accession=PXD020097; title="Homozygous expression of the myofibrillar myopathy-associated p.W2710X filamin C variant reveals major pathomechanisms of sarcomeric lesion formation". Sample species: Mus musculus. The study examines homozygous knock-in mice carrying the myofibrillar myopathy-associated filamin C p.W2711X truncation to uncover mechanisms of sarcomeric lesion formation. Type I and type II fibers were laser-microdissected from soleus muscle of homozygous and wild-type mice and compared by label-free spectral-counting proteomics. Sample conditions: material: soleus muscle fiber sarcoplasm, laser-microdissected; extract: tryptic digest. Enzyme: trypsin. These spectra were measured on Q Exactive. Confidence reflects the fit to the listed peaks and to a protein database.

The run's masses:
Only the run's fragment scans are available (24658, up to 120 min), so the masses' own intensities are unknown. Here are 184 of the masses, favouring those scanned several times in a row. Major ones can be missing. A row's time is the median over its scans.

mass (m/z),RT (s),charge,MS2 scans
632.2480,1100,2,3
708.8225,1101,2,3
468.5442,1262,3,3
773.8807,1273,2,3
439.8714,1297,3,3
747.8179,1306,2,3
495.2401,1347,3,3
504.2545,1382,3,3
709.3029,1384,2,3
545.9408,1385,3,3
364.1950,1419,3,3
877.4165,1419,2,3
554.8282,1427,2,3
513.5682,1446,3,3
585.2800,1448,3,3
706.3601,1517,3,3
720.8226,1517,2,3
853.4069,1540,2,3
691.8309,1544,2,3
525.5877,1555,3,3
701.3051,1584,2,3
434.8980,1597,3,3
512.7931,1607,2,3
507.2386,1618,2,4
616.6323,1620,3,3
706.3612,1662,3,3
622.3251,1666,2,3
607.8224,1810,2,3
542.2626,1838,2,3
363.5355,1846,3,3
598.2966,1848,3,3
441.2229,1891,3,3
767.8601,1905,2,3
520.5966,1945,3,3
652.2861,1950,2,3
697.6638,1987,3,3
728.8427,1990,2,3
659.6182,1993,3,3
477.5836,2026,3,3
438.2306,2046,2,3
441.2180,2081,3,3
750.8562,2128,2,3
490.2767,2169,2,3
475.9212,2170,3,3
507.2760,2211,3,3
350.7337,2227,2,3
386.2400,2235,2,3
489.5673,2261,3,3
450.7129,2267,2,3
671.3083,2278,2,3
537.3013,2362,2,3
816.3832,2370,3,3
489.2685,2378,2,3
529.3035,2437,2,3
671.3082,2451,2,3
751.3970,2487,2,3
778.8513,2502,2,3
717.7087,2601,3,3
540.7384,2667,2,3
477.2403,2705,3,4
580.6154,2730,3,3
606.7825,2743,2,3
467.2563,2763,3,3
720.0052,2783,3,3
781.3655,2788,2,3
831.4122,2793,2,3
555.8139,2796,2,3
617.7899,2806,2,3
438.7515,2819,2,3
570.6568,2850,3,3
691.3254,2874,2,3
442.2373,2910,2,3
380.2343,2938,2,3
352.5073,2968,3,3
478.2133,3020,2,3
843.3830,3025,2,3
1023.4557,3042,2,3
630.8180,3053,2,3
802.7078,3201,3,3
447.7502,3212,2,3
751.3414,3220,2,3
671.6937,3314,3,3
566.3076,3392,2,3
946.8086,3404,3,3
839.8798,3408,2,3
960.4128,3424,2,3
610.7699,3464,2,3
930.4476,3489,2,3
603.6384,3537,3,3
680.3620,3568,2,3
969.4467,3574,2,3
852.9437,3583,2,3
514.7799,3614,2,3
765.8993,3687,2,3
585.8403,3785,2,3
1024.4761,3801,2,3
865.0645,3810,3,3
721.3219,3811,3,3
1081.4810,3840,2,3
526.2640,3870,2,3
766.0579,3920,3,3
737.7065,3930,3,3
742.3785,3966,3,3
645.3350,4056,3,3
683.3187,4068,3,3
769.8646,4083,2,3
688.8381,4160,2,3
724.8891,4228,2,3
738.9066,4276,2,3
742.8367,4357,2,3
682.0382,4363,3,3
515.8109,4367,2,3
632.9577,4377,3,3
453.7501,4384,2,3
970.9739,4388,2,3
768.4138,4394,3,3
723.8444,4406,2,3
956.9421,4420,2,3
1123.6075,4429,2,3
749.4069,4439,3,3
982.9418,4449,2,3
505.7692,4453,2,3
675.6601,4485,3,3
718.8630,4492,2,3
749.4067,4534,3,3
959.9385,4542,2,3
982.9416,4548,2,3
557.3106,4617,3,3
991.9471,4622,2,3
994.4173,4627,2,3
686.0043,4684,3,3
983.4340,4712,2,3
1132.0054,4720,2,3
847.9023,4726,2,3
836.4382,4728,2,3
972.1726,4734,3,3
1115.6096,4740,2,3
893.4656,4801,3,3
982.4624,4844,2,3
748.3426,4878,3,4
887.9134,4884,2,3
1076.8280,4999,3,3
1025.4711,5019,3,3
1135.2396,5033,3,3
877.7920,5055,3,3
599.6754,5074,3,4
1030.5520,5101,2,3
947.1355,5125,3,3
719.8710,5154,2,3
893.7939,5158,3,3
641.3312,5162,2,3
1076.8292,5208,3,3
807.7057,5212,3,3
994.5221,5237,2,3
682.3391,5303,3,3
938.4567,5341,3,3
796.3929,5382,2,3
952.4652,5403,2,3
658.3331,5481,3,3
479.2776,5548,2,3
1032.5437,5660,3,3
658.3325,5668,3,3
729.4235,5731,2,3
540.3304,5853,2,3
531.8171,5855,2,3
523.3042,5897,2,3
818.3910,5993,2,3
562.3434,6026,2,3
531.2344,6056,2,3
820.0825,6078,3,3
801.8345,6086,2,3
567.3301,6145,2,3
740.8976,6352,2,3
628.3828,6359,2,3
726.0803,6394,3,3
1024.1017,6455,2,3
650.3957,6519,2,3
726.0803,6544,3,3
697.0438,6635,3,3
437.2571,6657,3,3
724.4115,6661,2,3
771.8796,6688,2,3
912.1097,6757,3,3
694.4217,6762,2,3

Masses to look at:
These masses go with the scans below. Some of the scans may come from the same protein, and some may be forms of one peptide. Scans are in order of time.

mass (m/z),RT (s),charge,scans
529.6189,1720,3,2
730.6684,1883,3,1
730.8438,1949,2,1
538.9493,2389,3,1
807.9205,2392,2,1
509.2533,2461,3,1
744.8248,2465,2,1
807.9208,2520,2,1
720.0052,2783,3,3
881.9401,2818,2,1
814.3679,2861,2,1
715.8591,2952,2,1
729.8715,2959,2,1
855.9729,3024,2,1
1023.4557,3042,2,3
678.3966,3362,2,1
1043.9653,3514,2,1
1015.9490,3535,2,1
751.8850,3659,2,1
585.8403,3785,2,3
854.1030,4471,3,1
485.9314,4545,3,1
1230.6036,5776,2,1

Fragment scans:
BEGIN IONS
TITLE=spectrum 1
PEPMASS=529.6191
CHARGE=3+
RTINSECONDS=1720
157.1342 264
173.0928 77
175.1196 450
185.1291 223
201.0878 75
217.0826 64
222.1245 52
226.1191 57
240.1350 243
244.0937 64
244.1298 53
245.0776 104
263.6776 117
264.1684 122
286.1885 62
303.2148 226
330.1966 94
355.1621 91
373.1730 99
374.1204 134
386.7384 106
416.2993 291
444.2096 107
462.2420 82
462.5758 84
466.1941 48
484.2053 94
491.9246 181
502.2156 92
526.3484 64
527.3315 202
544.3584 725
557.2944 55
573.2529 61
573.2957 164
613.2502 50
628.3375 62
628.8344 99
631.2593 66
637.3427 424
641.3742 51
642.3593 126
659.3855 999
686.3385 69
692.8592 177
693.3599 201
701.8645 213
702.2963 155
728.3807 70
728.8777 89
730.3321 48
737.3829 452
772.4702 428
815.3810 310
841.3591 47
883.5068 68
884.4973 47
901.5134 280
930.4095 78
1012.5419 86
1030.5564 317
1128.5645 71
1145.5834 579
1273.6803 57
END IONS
Fragment annotation:
mz,ion
175.1196,y1 +R
303.2148,y2 +K
416.2993,y3 +L
544.3584,y4 +Q
659.3855,y5 +D
330.1966,y5 2+
772.4702,y6 +I
386.7384,y6 2+
901.5134,y7 +E
1030.5564,y8 +E
1145.5834,y9 +D
573.2957,y9 2+
1273.6803,y10 +K
637.3427,y10 2+
701.8645,y11 2+ +E
737.3829,y12 2+ +A
491.9246,y12 3+
185.1291,b2 +IA
557.2944,b5 +EKD
686.3385,b6 +E
815.3810,b7 +E
286.1885,y2-NH3
526.3484,y4-H2O
527.3315,y4-NH3
264.1684,y4-NH3 2+
641.3742,y5-H2O
642.3593,y5-NH3
883.5068,y7-H2O
1012.5419,y8-H2O
1128.5645,y9-NH3
628.3375,y10-H2O 2+
628.8344,y10-NH3 2+
692.8592,y11-H2O 2+
728.3807,y12-H2O 2+
157.1342,a2
173.0928,internal AE-CO
201.0878,internal AE
217.0826,internal DE-CO
244.0937,internal DQ
244.1298,internal KD
245.0776,internal DE
355.1621,internal EKD-H2O
373.1730,internal EKD
374.1204,internal DEE
444.2096,internal AEKD
502.2156,internal EKDE
693.3599,y11-H2O 2+ M+1
728.8777,y12-H2O 2+ M+1
Matches:
  IAEKDEEIDQLKR	near certain, 99%
Protein: Myosin-2 (Myh2, G3UW82) (or a close relative)

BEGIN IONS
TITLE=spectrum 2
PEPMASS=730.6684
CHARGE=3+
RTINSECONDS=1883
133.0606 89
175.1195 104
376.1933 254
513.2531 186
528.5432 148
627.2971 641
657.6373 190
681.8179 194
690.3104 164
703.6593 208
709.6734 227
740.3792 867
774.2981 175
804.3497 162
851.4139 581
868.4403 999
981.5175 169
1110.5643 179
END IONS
Fragment annotation:
mz,ion
175.1195,y1 +R
376.1933,y3 +SN
513.2531,y4 +H
627.2971,y5 +N
740.3792,y6 +L
868.4403,y7 +Q
981.5175,y8 +I
1110.5643,y9 +E
690.3104,b6
804.3497,b7 +N
851.4139,y7-NH3
Matches:
  KM(ox)EGDLNEM(ox)EIQLNHSNR	near certain, 99%
Protein: Myosin-2 (Myh2, G3UW82) (or a close relative)

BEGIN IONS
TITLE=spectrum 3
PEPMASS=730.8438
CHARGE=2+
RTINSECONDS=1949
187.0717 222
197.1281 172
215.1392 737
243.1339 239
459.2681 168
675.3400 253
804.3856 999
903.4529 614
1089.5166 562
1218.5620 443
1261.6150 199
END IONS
Fragment annotation:
mz,ion
459.2681,y3 +QK(fo)R
675.3400,y5 +SE
804.3856,y6 +E
903.4529,y7 +V
1089.5166,y9 +GE
1218.5620,y10 +E
243.1339,b2 +EL
215.1392,a2
187.0717,internal EG
Matches:
  ELEGEVESEQK(fo)R	very likely, 90%
Protein: Myosin-2 (Myh2, G3UW82)

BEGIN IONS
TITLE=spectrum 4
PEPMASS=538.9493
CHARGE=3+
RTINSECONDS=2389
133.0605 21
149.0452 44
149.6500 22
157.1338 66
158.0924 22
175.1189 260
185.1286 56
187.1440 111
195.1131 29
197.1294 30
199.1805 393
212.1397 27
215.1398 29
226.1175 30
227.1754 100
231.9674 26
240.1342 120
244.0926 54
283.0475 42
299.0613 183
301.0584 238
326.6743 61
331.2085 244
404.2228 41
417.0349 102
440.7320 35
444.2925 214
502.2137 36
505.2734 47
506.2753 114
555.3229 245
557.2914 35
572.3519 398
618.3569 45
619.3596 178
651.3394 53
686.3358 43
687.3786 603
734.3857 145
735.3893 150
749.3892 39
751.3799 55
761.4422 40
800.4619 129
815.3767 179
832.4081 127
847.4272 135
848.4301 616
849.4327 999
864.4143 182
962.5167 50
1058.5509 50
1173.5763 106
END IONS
Relative to scan 1, this peptide measures about 27.99 Da heavier. Recurring here: that scan's b2, b5, b6, b7 and y1. Shifted by that mass: that scan's y2 to 331.2085, y3 to 444.2925, y4 to 572.3519, y5 to 687.3786, y6 to 800.4619.
Fragment annotation:
mz,ion
175.1189,y1 +R
331.2085,y2 +K(fo)
444.2925,y3 +L
572.3519,y4 +Q
687.3786,y5 +D
800.4619,y6 +I
1058.5509,y8 +EE
1173.5763,y9 +D
651.3394,y10 2+ +K
751.3799,y12 2+ +AE
185.1286,b2 +IA
557.2914,b5 +EKD
686.3358,b6 +E
815.3767,b7 +E
158.0924,y1-NH3
555.3229,y4-NH3
157.1338,a2
502.2137,internal EKDE
Matches:
  IAEKDEEIDQLK(fo)R	very likely, 90%
Protein: Myosin-2 (Myh2, G3UW82) (or a close relative)

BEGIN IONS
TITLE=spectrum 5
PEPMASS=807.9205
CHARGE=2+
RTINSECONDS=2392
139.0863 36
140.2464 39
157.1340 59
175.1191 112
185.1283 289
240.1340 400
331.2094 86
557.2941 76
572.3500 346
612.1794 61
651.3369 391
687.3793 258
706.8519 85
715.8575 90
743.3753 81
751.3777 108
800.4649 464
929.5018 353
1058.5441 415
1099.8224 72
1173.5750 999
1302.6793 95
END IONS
Same neutral mass as scan 4, in a different charge state and at about the same time. The peaks in common include that scan's y2, y4, y5, y6, y8, y9, y10 2+ and y12 2+.
Fragment annotation:
mz,ion
175.1191,y1 +R
331.2094,y2 +K(fo)
572.3500,y4 +QL
687.3793,y5 +D
800.4649,y6 +I
929.5018,y7 +E
1058.5441,y8 +E
1173.5750,y9 +D
651.3369,y10 2+ +K
715.8575,y11 2+ +E
751.3777,y12 2+ +A
185.1283,b2 +IA
557.2941,b5 +EKD
706.8519,y11-H2O 2+
157.1340,a2
Matches:
  IAEKDEEIDQLK(fo)R	very likely, 90%
Protein: Myosin-2 (Myh2, G3UW82) (or a close relative)

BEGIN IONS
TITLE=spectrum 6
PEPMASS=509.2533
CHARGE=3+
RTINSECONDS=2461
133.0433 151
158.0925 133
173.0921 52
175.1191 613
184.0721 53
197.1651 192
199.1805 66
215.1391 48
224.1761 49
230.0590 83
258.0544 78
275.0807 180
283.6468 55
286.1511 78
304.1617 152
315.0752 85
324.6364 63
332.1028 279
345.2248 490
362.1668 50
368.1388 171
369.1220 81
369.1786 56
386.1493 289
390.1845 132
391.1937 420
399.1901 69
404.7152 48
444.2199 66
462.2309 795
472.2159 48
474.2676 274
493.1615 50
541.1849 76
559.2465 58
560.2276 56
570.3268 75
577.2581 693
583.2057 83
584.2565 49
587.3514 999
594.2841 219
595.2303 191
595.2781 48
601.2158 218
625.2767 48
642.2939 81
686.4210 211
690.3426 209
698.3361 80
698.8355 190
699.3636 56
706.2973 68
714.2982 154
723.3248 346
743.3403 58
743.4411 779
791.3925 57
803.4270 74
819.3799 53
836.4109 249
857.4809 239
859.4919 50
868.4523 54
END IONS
Fragment annotation:
mz,ion
175.1191,y1 +R
304.1617,y2 +E
391.1937,y3 +S
462.2309,y4 +A
577.2581,y5 +D
690.3426,y6 +L
803.4270,y7 +L
594.2841,b5
723.3248,b6 +E
362.1668,b6 2+
836.4109,b7 +L
158.0925,y1-NH3
286.1511,y2-H2O
444.2199,y4-H2O
559.2465,y5-H2O
560.2276,y5-NH3
224.1761,b2-H2O
706.2973,b6-NH3
819.3799,b7-NH3
Matches:
  KIAEQELLDASER + an aluminium ion in place of three protons (+23.958 Da) (site open)	very likely, 90%
Protein: Myosin-2 (Myh2, G3UW82) (or a close relative)

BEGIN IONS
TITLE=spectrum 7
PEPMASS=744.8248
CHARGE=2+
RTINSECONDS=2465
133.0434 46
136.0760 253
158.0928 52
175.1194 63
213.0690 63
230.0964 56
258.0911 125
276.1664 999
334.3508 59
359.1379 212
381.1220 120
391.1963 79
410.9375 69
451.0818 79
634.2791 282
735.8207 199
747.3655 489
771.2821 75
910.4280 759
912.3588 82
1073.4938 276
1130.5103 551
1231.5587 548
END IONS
Fragment annotation:
mz,ion
175.1194,y1 +R
276.1664,y2 +T
391.1963,y3 +D
634.2791,y5 +NE
747.3655,y6 +L
910.4280,y7 +Y
1073.4938,y8 +Y
1130.5103,y9 +G
1231.5587,y10 +T
258.0911,b2 +C(cam)P
359.1379,b3 +T
158.0928,y1-NH3
133.0434,a1
230.0964,a2
735.8207,p-H2O 2+
136.0760,Imm-Y
Matches:
  C(cam)PTGYYLNEDTR	near certain, 99%
Protein: Fibrillin-1 (Fbn1, Q61554)

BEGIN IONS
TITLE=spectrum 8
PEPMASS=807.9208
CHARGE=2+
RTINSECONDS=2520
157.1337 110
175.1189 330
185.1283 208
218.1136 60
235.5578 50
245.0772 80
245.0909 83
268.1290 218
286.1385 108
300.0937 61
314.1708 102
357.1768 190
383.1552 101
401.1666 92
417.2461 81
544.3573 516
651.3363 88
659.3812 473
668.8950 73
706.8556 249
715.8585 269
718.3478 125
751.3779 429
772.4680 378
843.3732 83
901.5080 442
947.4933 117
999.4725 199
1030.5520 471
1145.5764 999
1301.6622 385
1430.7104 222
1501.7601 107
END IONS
The same precursor as scan 5, but 2 min later. A modification may sit on another residue here, which would move the fragments between the two sites. The peaks in common include scan 5's b2, y1, y10 2+, y11 2+ and y12 2+.
Fragment annotation:
mz,ion
175.1189,y1 +R
544.3573,y4 +QLK
659.3812,y5 +D
772.4680,y6 +I
901.5080,y7 +E
1030.5520,y8 +E
1145.5764,y9 +D
1301.6622,y10 +K(fo)
651.3363,y10 2+
1430.7104,y11 +E
715.8585,y11 2+
1501.7601,y12 +A
751.3779,y12 2+
185.1283,b2 +IA
314.1708,b3 +E
843.3732,b7
706.8556,y11-H2O 2+
157.1337,a2
245.0772,internal DE
268.1290,internal EK(fo)-H2O
286.1385,internal EK(fo)
357.1768,internal AEK(fo)
383.1552,internal EK(fo)D-H2O
401.1666,internal EK(fo)D
Matches:
  IAEK(fo)DEEIDQLKR	very likely, 90%
Protein: Myosin-2 (Myh2, G3UW82) (or a close relative)

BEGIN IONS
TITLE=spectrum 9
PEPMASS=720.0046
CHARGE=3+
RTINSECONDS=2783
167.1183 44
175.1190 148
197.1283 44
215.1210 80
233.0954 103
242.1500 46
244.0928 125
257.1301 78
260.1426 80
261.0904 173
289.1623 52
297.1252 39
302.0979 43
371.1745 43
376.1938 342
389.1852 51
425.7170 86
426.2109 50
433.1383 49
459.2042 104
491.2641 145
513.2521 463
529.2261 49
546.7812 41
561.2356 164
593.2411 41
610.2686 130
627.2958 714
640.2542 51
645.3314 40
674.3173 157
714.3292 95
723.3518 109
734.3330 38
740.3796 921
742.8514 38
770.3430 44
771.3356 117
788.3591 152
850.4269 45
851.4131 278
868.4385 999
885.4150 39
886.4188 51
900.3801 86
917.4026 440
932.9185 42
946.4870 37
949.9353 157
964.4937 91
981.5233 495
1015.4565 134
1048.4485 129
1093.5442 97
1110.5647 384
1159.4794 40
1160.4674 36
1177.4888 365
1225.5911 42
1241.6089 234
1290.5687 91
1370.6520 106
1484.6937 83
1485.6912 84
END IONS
Compared with scan 2, this peptide measures about 31.99 Da lighter. The peaks in common include scan 2's y1, y3, y4, y5, y6, y7, y8 and y9.
Fragment annotation:
mz,ion
175.1190,y1 +R
289.1623,y2 +N
376.1938,y3 +S
513.2521,y4 +H
257.1301,y4 2+
627.2958,y5 +N
740.3796,y6 +L
868.4385,y7 +Q
981.5233,y8 +I
491.2641,y8 2+
1110.5647,y9 +E
1241.6089,y10 +M
1370.6520,y11 +E
1484.6937,y12 +N
742.8514,y12 2+
885.4150,y15 2+ +GDL
949.9353,y16 2+ +E
1015.4565,y17 2+ +M
260.1426,b2 +KM
389.1852,b3 +E
561.2356,b5 +GD
674.3173,b6 +L
788.3591,b7 +N
917.4026,b8 +E
459.2042,b8 2+
1048.4485,b9 +M
1177.4888,b10 +E
1290.5687,b11 +I
610.2686,y5-NH3
723.3518,y6-NH3
850.4269,y7-H2O
851.4131,y7-NH3
425.7170,y7-H2O 2+
426.2109,y7-NH3 2+
964.4937,y8-NH3
1093.5442,y9-NH3
546.7812,y9-H2O 2+
734.3330,y12-NH3 2+
371.1745,b3-H2O
770.3430,b7-H2O
771.3356,b7-NH3
900.3801,b8-NH3
1159.4794,b10-H2O
1160.4674,b10-NH3
714.3292,p-NH3 3+
233.0954,internal ME-CO
242.1500,internal IQ
244.0928,internal NE
261.0904,internal ME
302.0979,internal EGD
433.1383,internal MEGD
1485.6912,y12 M+1
Matches:
  KMEGDLNEMEIQLNHSNR	near certain, 99%
Protein: Myosin-2 (Myh2, G3UW82) (or a close relative)

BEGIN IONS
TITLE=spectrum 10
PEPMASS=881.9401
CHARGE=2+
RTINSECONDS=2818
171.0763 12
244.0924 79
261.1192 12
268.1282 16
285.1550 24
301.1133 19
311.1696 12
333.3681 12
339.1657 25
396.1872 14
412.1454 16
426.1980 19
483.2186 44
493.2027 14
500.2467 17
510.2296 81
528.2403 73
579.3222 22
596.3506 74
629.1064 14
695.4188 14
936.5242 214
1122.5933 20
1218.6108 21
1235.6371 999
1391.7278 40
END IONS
Fragment annotation:
mz,ion
596.3506,y6
695.4188,y7 +V
936.5242,y10 +P(ox)GA
1122.5933,y12 +GE
1235.6371,y13 +P(ox)
1391.7278,y15 +GV
244.0924,b3 +AGD
528.2403,b6 +QGV
579.3222,y6-NH3
1218.6108,y13-NH3
412.1454,b5-NH3
510.2296,b6-H2O
500.2467,a6
171.0763,internal P(ox)G
285.1550,internal QGV
301.1133,internal GDQ
Matches:
  AGDQGVP(ox)GEP(ox)GAVGPLGPR	toss-up, 40%
Protein: Collagen alpha-2(V) chain (Col5a2, Q3U962), if the peptide is right

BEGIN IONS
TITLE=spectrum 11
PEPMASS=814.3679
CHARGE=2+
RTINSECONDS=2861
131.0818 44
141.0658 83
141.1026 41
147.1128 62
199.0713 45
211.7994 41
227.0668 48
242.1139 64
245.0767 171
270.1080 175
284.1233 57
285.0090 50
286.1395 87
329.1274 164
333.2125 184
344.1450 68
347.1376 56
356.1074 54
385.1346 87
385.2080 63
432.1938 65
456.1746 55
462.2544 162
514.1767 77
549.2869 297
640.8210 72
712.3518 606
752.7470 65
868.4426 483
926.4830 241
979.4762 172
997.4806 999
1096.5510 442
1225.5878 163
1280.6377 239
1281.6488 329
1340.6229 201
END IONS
Fragment annotation:
mz,ion
147.1128,y1 +K
333.2125,y3 +SV
462.2544,y4 +E
549.2869,y5 +S
712.3518,y6 +Y
868.4426,y7 +K(fo)
997.4806,y8 +E
1096.5510,y9 +V
1225.5878,y10 +E
1340.6229,y11 +D
979.4762,y8-H2O
141.0658,b2-H2O
270.1080,b3-H2O
385.1346,b4-H2O
514.1767,b5-H2O
131.0818,a2
227.0668,internal ED-H2O
245.0767,internal ED
286.1395,internal EK(fo)
344.1450,internal DEV
385.2080,internal VEK(fo)
Matches:
  GTEDEVEK(fo)YSESVK	very likely, 90%
Protein: Tropomyosin beta chain (Tpm2, P58774)

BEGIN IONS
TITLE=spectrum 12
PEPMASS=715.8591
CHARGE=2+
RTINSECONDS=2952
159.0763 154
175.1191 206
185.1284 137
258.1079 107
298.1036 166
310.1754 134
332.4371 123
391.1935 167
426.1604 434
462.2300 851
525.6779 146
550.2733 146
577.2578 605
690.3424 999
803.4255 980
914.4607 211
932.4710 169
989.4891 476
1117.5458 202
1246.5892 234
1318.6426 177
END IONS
Relative to scan 6, the neutral mass is about 95.03 Da lighter. Shared peaks include that scan's y1, y3, y4, y5, y6 and y7.
Fragment annotation:
mz,ion
175.1191,y1 +R
391.1935,y3 +SE
462.2300,y4 +A
577.2578,y5 +D
690.3424,y6 +L
803.4255,y7 +L
989.4891,y8 +E(cam)
1117.5458,y9 +Q
1246.5892,y10 +E
185.1284,b2 +IA
550.2733,y9-H2O 2+
159.0763,internal AS
258.1079,internal EQ
Matches:
  IAEQE(cam)LLDASER	likely, 70%
Protein: Myosin-2 (Myh2, G3UW82) (or a close relative), if the peptide is right

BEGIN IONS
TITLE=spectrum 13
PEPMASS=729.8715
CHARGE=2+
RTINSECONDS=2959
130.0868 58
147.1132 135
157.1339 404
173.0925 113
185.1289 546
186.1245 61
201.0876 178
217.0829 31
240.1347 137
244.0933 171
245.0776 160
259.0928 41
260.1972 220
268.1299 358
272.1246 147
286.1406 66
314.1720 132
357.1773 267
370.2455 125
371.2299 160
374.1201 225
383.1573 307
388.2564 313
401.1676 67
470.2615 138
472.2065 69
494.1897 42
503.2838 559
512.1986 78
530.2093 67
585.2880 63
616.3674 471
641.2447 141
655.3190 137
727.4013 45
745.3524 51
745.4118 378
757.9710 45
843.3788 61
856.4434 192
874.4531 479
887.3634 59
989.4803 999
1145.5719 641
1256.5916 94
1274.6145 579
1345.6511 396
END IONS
Against scan 8, this peptide measures about 156.10 Da lighter. Recurring here: that scan's b2, b3 and b7. Moved by the same mass: that scan's y4 to 388.2564 (y3 here), y5 to 503.2838 (y4 here), y6 to 616.3674 (y5 here), y7 to 745.4118 (y6 here), y8 to 874.4531 (y7 here).
Fragment annotation:
mz,ion
147.1132,y1 +K
260.1972,y2 +L
388.2564,y3 +Q
503.2838,y4 +D
616.3674,y5 +I
745.4118,y6 +E
874.4531,y7 +E
989.4803,y8 +D
1145.5719,y9 +K(fo)
1274.6145,y10 +E
1345.6511,y11 +A
185.1289,b2 +IA
314.1720,b3 +E
470.2615,b4 +K(fo)
585.2880,b5 +D
843.3788,b7 +EE
130.0868,y1-NH3
370.2455,y3-H2O
371.2299,y3-NH3
727.4013,y6-H2O
856.4434,y7-H2O
157.1339,a2
173.0925,internal AE-CO
201.0876,internal AE
217.0829,internal DE-CO
244.0933,internal DQ
245.0776,internal DE
259.0928,internal EE
268.1299,internal EK(fo)-H2O
272.1246,internal K(fo)D
286.1406,internal EK(fo)
357.1773,internal AEK(fo)
374.1201,internal DEE
383.1573,internal EK(fo)D-H2O
401.1676,internal EK(fo)D
472.2065,internal AEK(fo)D
530.2093,internal EK(fo)DE
Matches:
  IAEK(fo)DEEIDQLK	very likely, 90%
Protein: Myosin-2 (Myh2, G3UW82) (or a close relative)

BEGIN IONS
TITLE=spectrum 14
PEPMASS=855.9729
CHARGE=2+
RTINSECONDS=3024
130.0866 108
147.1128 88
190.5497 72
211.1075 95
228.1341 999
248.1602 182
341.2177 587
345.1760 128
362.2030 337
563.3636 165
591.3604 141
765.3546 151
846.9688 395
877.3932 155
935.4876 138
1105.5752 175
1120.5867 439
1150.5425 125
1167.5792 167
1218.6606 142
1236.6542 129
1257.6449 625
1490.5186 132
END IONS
Fragment annotation:
mz,ion
147.1128,y1 +K
248.1602,y2 +T
362.2030,y3 +N
1120.5867,y10
1257.6449,y11 +H
228.1341,b2 +VQ
341.2177,b3 +L
591.3604,b5 +LH
935.4876,b8 +TQN(deam)
1236.6542,b11 +TSL
130.0866,y1-NH3
345.1760,y3-NH3
211.1075,b2-NH3
563.3636,a5
846.9688,p-H2O 2+
Matches:
  VQLLHTQN(deam)TSLINTK	very likely, 90%
  VQLLHTQ(deam)NTSLINTK	long shot, 10%
The fragments leave the site open.
Protein: Myosin-2 (Myh2, G3UW82) (or a close relative)

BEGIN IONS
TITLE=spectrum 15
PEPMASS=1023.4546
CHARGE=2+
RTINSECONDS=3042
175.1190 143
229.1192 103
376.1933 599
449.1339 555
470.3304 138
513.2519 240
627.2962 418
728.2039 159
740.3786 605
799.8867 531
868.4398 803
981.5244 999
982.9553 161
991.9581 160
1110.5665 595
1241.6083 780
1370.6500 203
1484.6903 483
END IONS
Relative to scan 2, the neutral mass is about 144.09 Da lighter. Recurring here: scan 2's y1, y3, y4, y5, y6, y7, y8 and y9.
Fragment annotation:
mz,ion
175.1190,y1 +R
376.1933,y3 +SN
513.2519,y4 +H
627.2962,y5 +N
740.3786,y6 +L
868.4398,y7 +Q
981.5244,y8 +I
1110.5665,y9 +E
1241.6083,y10 +M
1370.6500,y11 +E
1484.6903,y12 +N
449.1339,b4
229.1192,internal DL
Matches:
  M(ox)EGDLNEMEIQLNHSNR	near certain, 99%
Protein: Myosin-2 (Myh2, G3UW82) (or a close relative)

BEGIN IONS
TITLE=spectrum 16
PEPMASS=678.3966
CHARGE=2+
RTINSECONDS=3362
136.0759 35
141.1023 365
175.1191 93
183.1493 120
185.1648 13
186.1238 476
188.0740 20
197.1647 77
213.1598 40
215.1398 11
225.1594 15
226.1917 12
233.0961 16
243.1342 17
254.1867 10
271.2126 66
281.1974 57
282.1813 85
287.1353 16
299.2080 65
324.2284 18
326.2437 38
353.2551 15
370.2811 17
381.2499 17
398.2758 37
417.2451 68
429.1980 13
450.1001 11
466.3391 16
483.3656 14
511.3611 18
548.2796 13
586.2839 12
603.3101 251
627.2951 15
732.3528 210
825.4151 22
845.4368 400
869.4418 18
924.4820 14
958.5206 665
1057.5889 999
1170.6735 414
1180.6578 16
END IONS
Fragment annotation:
mz,ion
175.1191,y1 +R
417.2451,y3 +LE
603.3101,y5 +GE
732.3528,y6 +E
845.4368,y7 +L
958.5206,y8 +I
1057.5889,y9 +V
1170.6735,y10 +L
186.1238,b1 +(cam)-K
299.2080,b2 +L
398.2758,b3 +V
511.3611,b4 +I
287.1353,y2-NH3
586.2839,y5-NH3
281.1974,b2-H2O
282.1813,b2-NH3
381.2499,b3-NH3
271.2126,a2
370.2811,a3
483.3656,a4
185.1648,internal LV-CO
213.1598,internal LV
215.1398,internal LE-CO
243.1342,internal LE
326.2437,internal LVI
429.1980,internal LEGE
Matches:
  (cam)-KLVILEGELER	likely, 65%
  K(cam)LVILEGELER	long shot, 25%
The fragments leave the site open.
Protein: Tropomyosin beta chain (Tpm2, P58774)

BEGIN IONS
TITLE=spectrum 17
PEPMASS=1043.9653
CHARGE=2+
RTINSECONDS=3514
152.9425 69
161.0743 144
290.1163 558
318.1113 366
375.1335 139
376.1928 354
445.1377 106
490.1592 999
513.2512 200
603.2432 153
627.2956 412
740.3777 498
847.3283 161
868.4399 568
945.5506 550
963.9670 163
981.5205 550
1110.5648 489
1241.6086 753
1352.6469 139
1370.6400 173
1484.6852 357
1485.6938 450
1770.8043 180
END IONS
Compared with scan 15, the neutral mass is about 41.02 Da heavier. Shared peaks include scan 15's y5, y6, y7, y8, y9, y10, y11 and y12. Shifted by that mass: that scan's b4 to 490.1592.
Fragment annotation:
mz,ion
376.1928,y3 +SNR
513.2512,y4 +H
627.2956,y5 +N
740.3777,y6 +L
868.4399,y7 +Q
981.5205,y8 +I
1110.5648,y9 +E
1241.6086,y10 +M
1370.6400,y11 +E
1484.6852,y12 +N
318.1113,b2 +(cam)-ME
375.1335,b3 +G
490.1592,b4 +D
603.2432,b5 +L
1352.6469,y11-H2O
161.0743,a1
290.1163,a2
1485.6938,y12 M+1
Matches:
  (cam)-MEGDLNEMEIQLNHSNR	likely, 70%
Protein: Myosin-2 (Myh2, G3UW82) (or a close relative), if the peptide is right

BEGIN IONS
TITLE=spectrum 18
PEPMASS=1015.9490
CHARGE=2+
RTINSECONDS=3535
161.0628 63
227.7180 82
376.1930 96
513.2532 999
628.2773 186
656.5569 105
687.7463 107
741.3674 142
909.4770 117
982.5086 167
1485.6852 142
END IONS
Fragment annotation:
mz,ion
376.1930,y3 +SNR
513.2532,y4 +H
628.2773,y5 +N(deam)
741.3674,y6 +L
982.5086,y8 +IQ
1485.6852,y12
Matches:
  MEGDLNEMEIQLN(deam)HSNR	very likely, 90%
Protein: Myosin-2 (Myh2, G3UW82) (or a close relative)

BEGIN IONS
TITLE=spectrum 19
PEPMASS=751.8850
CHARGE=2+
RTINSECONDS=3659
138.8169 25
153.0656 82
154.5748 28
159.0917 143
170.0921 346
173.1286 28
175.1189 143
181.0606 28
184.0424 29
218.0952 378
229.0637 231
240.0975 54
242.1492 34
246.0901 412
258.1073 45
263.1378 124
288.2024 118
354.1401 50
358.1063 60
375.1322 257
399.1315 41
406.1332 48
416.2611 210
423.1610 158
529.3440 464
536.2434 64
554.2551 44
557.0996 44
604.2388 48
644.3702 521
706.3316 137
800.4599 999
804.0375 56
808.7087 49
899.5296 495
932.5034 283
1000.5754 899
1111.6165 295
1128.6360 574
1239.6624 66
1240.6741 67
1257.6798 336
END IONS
Fragment annotation:
mz,ion
175.1189,y1 +R
288.2024,y2 +L
416.2611,y3 +Q
529.3440,y4 +L
644.3702,y5 +D
800.4599,y6 +K(fo)
899.5296,y7 +V
1000.5754,y8 +T
1128.6360,y9 +Q
1257.6798,y10 +E
246.0901,b2 +NM
375.1322,b3 +E
604.2388,b5 +QT
1111.6165,y9-NH3
1239.6624,y10-H2O
229.0637,b2-NH3
358.1063,b3-NH3
218.0952,a2
240.0975,internal EQ-H2O
242.1492,internal LQ
258.1073,internal EQ
1240.6741,y10-H2O M+1
Matches:
  NMEQTVK(fo)DLQLR	very likely, 90%
Protein: Myosin-2 (Myh2, G3UW82)

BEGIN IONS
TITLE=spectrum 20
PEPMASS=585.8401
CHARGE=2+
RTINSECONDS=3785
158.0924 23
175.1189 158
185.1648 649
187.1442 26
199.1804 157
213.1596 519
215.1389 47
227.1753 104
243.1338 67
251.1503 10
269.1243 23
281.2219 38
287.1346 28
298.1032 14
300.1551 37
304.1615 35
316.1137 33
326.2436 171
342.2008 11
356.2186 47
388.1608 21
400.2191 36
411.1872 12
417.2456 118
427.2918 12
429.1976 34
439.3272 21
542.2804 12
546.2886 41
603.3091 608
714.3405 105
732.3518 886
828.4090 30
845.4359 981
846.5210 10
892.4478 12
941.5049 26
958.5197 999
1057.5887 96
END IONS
Fragment annotation:
mz,ion
175.1189,y1 +R
304.1615,y2 +E
417.2456,y3 +L
546.2886,y4 +E
603.3091,y5 +G
732.3518,y6 +E
845.4359,y7 +L
958.5197,y8 +I
1057.5887,y9 +V
213.1596,b2 +LV
326.2436,b3 +I
439.3272,b4 +L
158.0924,y1-NH3
287.1346,y2-NH3
400.2191,y3-NH3
714.3405,y6-H2O
828.4090,y7-NH3
185.1648,a2
199.1804,internal IL-CO
215.1389,internal LE-CO
227.1753,internal IL
243.1338,internal LE
298.1032,internal EGE-H2O
300.1551,internal LEG
316.1137,internal EGE
356.2186,internal ILE
429.1976,internal LEGE
Matches:
  LVILEGELER	near certain, 99%
Protein: Tropomyosin beta chain (Tpm2, P58774)

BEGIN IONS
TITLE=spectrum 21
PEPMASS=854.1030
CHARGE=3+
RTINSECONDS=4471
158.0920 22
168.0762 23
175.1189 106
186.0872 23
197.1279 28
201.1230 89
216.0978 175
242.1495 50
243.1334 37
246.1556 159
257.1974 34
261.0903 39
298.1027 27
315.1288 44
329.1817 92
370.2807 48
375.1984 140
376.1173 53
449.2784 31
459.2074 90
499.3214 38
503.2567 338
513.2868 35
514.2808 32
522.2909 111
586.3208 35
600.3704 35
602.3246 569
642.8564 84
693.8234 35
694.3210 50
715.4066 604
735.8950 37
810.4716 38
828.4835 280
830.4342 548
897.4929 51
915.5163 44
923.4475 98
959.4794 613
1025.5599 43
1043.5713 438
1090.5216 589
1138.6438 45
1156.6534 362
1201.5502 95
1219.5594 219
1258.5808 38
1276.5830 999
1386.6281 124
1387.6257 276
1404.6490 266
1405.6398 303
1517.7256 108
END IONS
Fragment annotation:
mz,ion
175.1189,y1 +R
246.1556,y2 +A
375.1984,y3 +E
503.2567,y4 +Q
602.3246,y5 +V
830.4342,y7 +DI
959.4794,y8 +E
1090.5216,y9 +M
1219.5594,y10 +E
1276.5830,y11 +G
1404.6490,y12 +Q
1517.7256,y13 +I
257.1974,b2 +KK
370.2807,b3 +L
499.3214,b4 +E
600.3704,b5 +T
828.4835,b7 +DI
915.5163,b8 +S
1043.5713,b9 +Q
522.2909,b9 2+
1156.6534,b10 +I
642.8564,b11 2+ +Q
735.8950,b13 2+ +GE
923.4475,b16 2+ +MED
158.0920,y1-NH3
1201.5502,y10-H2O
1258.5808,y11-H2O
1386.6281,y12-H2O
1387.6257,y12-NH3
693.8234,y12-H2O 2+
810.4716,b7-H2O
1025.5599,b9-H2O
513.2868,b9-H2O 2+
1138.6438,b10-H2O
186.0872,internal QG
201.1230,internal IS
216.0978,internal SQ
242.1495,internal QI
243.1334,internal LE
261.0903,internal EM
315.1288,internal QGE
329.1817,internal ISQ
376.1173,internal MED
459.2074,internal LETD
694.3210,y12-H2O 2+ M+1
Matches:
  KKLETDISQIQGEMEDIVQEAR	near certain, 99%
Protein: Myosin-2 (Myh2, G3UW82) (or a close relative)

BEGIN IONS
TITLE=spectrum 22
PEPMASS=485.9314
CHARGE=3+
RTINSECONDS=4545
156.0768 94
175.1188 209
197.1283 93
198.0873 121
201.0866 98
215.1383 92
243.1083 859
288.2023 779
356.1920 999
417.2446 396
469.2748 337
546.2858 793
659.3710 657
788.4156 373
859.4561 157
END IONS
Fragment annotation:
mz,ion
175.1188,y1 +R
288.2023,y2 +L
417.2446,y3 +E
546.2858,y4 +E
659.3710,y5 +I
788.4156,y6 +E
859.4561,y7 +A
243.1083,b2 +(cam)-AN
356.1920,b3 +L
469.2748,b4 +L
201.0866,internal AE
Matches:
  (cam)-ANLLQAEIEELR	likely, 75%
Protein: Myosin-2 (Myh2, G3UW82) (or a close relative), if the peptide is right

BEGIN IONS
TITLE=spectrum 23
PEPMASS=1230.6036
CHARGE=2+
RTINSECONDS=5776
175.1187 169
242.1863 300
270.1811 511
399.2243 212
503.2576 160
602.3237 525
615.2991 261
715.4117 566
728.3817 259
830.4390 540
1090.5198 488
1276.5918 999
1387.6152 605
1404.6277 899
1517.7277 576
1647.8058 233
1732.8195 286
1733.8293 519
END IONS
Against scan 21, the neutral mass is about 100.09 Da lighter. Recurring here: that scan's y1, y4, y5, y7, y9, y11 and y13. Shifted by that mass: scan 21's b3 to 270.1811 (b2 here), b4 to 399.2243 (b3 here), b7 to 728.3817 (b6 here).
Fragment annotation:
mz,ion
175.1187,y1 +R
503.2576,y4 +QEA
602.3237,y5 +V
715.4117,y6 +I
830.4390,y7 +D
1090.5198,y9 +ME
1276.5918,y11 +GE
1517.7277,y13 +IQ
1732.8195,y15 +SQ
270.1811,b2 +K(fo)L
399.2243,b3 +E
615.2991,b5 +TD
728.3817,b6 +I
1387.6152,y12-NH3
242.1863,a2
1733.8293,y15 M+1
Matches:
  K(fo)LETDISQIQGEMEDIVQEAR	likely, 80%
  (fo)-KLETDISQIQGEMEDIVQEAR	long shot, 10%
The fragments leave the site open.
Protein: Myosin-2 (Myh2, G3UW82) (or a close relative)

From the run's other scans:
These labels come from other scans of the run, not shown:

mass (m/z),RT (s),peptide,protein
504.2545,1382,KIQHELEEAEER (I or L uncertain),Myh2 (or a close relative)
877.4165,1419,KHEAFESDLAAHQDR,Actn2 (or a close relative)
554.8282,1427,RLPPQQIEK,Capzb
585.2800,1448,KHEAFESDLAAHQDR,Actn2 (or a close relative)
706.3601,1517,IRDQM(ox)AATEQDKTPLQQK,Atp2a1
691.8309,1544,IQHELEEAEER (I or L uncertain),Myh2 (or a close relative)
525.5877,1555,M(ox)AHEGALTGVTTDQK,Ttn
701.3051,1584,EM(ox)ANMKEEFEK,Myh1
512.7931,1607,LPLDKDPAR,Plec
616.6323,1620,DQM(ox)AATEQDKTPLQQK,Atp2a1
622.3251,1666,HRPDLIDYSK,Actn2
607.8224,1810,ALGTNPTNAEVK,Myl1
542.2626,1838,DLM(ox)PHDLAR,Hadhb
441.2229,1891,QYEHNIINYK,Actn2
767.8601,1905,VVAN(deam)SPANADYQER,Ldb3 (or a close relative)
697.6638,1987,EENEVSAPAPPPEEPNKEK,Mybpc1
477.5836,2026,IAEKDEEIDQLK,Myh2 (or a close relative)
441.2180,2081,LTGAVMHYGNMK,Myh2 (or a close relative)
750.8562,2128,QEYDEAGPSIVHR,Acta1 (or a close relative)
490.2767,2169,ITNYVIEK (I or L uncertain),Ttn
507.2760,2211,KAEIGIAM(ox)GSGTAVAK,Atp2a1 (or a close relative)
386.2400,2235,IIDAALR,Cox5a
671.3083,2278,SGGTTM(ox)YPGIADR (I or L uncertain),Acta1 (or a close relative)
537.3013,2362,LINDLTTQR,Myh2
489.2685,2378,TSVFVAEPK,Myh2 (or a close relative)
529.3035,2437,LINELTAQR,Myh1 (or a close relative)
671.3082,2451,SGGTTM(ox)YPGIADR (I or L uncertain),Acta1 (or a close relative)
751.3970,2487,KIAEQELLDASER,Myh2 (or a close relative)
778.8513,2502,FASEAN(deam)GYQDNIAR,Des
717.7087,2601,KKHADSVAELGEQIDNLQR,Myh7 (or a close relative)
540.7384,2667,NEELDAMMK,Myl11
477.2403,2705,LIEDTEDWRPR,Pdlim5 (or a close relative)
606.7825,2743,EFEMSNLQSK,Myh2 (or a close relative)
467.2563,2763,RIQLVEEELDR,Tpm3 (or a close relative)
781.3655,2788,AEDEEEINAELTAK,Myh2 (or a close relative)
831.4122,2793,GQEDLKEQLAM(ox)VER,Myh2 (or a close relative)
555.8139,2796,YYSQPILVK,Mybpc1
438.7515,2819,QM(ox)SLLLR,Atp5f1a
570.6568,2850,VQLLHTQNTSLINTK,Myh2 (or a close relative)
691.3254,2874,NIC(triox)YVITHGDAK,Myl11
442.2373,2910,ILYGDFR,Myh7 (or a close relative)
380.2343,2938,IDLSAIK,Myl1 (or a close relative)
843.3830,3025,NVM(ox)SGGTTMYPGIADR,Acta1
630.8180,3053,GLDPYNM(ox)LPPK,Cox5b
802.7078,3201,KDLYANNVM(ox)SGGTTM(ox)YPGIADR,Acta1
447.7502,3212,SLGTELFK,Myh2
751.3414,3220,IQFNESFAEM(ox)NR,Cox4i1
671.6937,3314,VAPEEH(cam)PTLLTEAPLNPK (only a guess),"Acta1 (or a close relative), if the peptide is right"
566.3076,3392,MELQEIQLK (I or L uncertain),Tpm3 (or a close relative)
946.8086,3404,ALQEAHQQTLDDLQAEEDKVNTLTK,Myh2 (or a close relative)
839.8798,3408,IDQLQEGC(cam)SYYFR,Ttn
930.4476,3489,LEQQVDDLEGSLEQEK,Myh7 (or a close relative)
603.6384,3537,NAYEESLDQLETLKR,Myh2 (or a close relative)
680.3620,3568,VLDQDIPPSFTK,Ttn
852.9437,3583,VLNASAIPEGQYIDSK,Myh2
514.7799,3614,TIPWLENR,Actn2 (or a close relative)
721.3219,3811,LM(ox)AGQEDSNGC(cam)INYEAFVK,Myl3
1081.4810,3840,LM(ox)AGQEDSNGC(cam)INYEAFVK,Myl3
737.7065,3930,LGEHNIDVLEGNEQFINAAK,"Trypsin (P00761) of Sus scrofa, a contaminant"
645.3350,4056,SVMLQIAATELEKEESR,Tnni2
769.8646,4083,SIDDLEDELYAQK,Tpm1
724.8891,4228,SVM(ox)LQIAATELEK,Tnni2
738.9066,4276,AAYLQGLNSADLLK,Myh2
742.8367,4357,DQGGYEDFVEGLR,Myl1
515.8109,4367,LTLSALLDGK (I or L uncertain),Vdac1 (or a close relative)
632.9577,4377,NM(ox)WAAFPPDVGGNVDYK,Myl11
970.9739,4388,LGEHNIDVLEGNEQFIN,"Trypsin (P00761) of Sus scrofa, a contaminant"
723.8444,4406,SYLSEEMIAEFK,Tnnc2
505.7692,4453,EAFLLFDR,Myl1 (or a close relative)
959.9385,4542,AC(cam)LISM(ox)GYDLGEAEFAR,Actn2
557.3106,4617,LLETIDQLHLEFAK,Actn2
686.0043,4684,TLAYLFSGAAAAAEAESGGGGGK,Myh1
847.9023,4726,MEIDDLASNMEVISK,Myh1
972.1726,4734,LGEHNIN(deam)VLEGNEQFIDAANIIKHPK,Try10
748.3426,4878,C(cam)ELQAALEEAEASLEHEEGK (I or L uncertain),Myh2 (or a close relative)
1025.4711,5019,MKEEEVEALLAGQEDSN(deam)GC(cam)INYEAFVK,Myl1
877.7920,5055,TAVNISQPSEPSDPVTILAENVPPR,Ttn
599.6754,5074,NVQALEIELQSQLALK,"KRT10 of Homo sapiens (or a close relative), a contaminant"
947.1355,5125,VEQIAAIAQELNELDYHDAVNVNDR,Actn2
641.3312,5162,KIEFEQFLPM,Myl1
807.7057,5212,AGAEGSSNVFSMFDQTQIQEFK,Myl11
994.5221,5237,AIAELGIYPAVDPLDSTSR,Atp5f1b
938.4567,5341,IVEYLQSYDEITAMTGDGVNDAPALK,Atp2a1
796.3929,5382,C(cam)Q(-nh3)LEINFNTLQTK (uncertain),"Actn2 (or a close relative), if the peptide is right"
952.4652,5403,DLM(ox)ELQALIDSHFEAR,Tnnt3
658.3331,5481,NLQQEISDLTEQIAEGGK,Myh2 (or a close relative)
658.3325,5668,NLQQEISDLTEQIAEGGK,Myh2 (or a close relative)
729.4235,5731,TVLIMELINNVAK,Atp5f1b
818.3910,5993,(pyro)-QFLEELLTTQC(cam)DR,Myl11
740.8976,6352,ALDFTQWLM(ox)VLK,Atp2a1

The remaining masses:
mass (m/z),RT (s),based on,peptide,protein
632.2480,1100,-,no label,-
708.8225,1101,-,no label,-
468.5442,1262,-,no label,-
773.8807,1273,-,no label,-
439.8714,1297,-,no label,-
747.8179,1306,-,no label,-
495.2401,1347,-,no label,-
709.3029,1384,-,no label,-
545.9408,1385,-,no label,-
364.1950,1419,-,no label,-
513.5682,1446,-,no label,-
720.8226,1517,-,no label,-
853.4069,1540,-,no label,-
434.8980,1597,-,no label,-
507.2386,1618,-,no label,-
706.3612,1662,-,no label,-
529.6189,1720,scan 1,IAEKDEEIDQLKR,Myh2 (or a close relative)
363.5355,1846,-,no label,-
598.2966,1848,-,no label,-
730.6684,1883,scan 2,KM(ox)EGDLNEM(ox)EIQLNHSNR,Myh2 (or a close relative)
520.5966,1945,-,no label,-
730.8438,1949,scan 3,ELEGEVESEQK(fo)R,Myh2
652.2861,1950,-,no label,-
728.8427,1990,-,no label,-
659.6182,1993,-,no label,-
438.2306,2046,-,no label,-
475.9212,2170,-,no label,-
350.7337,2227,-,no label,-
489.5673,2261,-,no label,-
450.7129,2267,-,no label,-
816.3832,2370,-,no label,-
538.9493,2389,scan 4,IAEKDEEIDQLK(fo)R,Myh2 (or a close relative)
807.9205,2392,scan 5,IAEKDEEIDQLK(fo)R,Myh2 (or a close relative)
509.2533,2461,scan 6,KIAEQELLDASER + an aluminium ion in place of three protons (+23.958 Da) (site open),Myh2 (or a close relative)
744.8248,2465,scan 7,C(cam)PTGYYLNEDTR,Fbn1
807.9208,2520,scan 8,IAEK(fo)DEEIDQLKR,Myh2 (or a close relative)
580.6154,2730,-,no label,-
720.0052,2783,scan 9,KMEGDLNEMEIQLNHSNR,Myh2 (or a close relative)
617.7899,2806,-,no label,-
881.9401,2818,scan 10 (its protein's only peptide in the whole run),AGDQGVP(ox)GEP(ox)GAVGPLGPR (only a guess),"Col5a2, if the peptide is right (rests on one peptide)"
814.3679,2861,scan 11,GTEDEVEK(fo)YSESVK,Tpm2
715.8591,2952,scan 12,IAEQE(cam)LLDASER (uncertain),"Myh2 (or a close relative), if the peptide is right"
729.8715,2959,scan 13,IAEK(fo)DEEIDQLK,Myh2 (or a close relative)
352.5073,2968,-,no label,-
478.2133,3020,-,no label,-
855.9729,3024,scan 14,VQLLHTQN(deam)TSLINTK (site uncertain),Myh2 (or a close relative)
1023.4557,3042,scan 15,M(ox)EGDLNEMEIQLNHSNR,Myh2 (or a close relative)
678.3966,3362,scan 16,(cam)-KLVILEGELER (site uncertain),Tpm2
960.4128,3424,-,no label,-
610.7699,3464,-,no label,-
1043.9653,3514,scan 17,(cam)-MEGDLNEMEIQLNHSNR (uncertain),"Myh2 (or a close relative), if the peptide is right"
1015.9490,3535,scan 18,MEGDLNEMEIQLN(deam)HSNR,Myh2 (or a close relative)
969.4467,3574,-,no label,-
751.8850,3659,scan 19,NMEQTVK(fo)DLQLR,Myh2
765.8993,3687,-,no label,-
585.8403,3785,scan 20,LVILEGELER,Tpm2
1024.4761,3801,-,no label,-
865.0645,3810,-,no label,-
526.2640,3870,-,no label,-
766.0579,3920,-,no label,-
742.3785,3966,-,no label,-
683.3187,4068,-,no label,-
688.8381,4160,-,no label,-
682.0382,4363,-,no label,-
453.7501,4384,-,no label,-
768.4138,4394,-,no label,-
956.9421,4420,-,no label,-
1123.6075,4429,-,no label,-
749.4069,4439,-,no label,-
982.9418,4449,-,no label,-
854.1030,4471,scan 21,KKLETDISQIQGEMEDIVQEAR,Myh2 (or a close relative)
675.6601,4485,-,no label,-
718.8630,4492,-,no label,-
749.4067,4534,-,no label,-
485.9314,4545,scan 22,(cam)-ANLLQAEIEELR (uncertain),"Myh2 (or a close relative), if the peptide is right"
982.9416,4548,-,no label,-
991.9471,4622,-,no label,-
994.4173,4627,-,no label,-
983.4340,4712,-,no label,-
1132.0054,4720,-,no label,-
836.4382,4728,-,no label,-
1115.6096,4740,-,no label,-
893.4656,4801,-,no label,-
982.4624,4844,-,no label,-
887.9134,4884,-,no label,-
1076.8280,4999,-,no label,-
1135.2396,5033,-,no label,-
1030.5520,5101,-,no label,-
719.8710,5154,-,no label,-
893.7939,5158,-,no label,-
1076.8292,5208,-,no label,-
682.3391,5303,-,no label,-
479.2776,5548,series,"probably a PEG-type polymer or detergent, in a series 44.026 Da apart in neutral mass",-
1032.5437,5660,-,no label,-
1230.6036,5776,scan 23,K(fo)LETDISQIQGEMEDIVQEAR (site uncertain),Myh2 (or a close relative)
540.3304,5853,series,"probably a PEG-type polymer or detergent, in a series 44.026 Da apart in neutral mass",-
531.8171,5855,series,"probably a PEG-type polymer or detergent, in a series 44.026 Da apart in neutral mass",-
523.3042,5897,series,"probably a PEG-type polymer or detergent, in a series 44.026 Da apart in neutral mass",-
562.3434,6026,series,"probably a PEG-type polymer or detergent, in a series 44.026 Da apart in neutral mass",-
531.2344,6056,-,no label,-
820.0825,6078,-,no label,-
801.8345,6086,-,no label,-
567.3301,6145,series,"probably a PEG-type polymer or detergent, in a series 44.026 Da apart in neutral mass",-
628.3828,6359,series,"probably a PEG-type polymer or detergent, in a series 44.026 Da apart in neutral mass",-
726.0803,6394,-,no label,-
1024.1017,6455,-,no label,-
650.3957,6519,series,"probably a PEG-type polymer or detergent, in a series 44.026 Da apart in neutral mass",-
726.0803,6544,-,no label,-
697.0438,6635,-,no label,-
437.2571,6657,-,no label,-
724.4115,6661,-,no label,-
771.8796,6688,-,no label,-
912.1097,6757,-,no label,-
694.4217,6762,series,"probably a PEG-type polymer or detergent, in a series 44.026 Da apart in neutral mass",-

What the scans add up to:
- Scans 1, 2, 3, 4, 5, 6, 8, 9, 13, 14, 15, 18, 19, 21 and 23: 10 peptides of Myosin-2 (Myh2, G3UW82). These scans cover residues 1583-1595, 1624-1641, 1707-1756, 1792-1803 and 1828-1839 of its 1942 residues. 8 of the peptides could also come from a close relative. Scans 12, 17 and 22 may belong here too.
- Scans 11, 16 and 20: 3 peptides of Tropomyosin beta chain (Tpm2, P58774). These scans cover residues 52-65 and 168-178 of its 284 residues.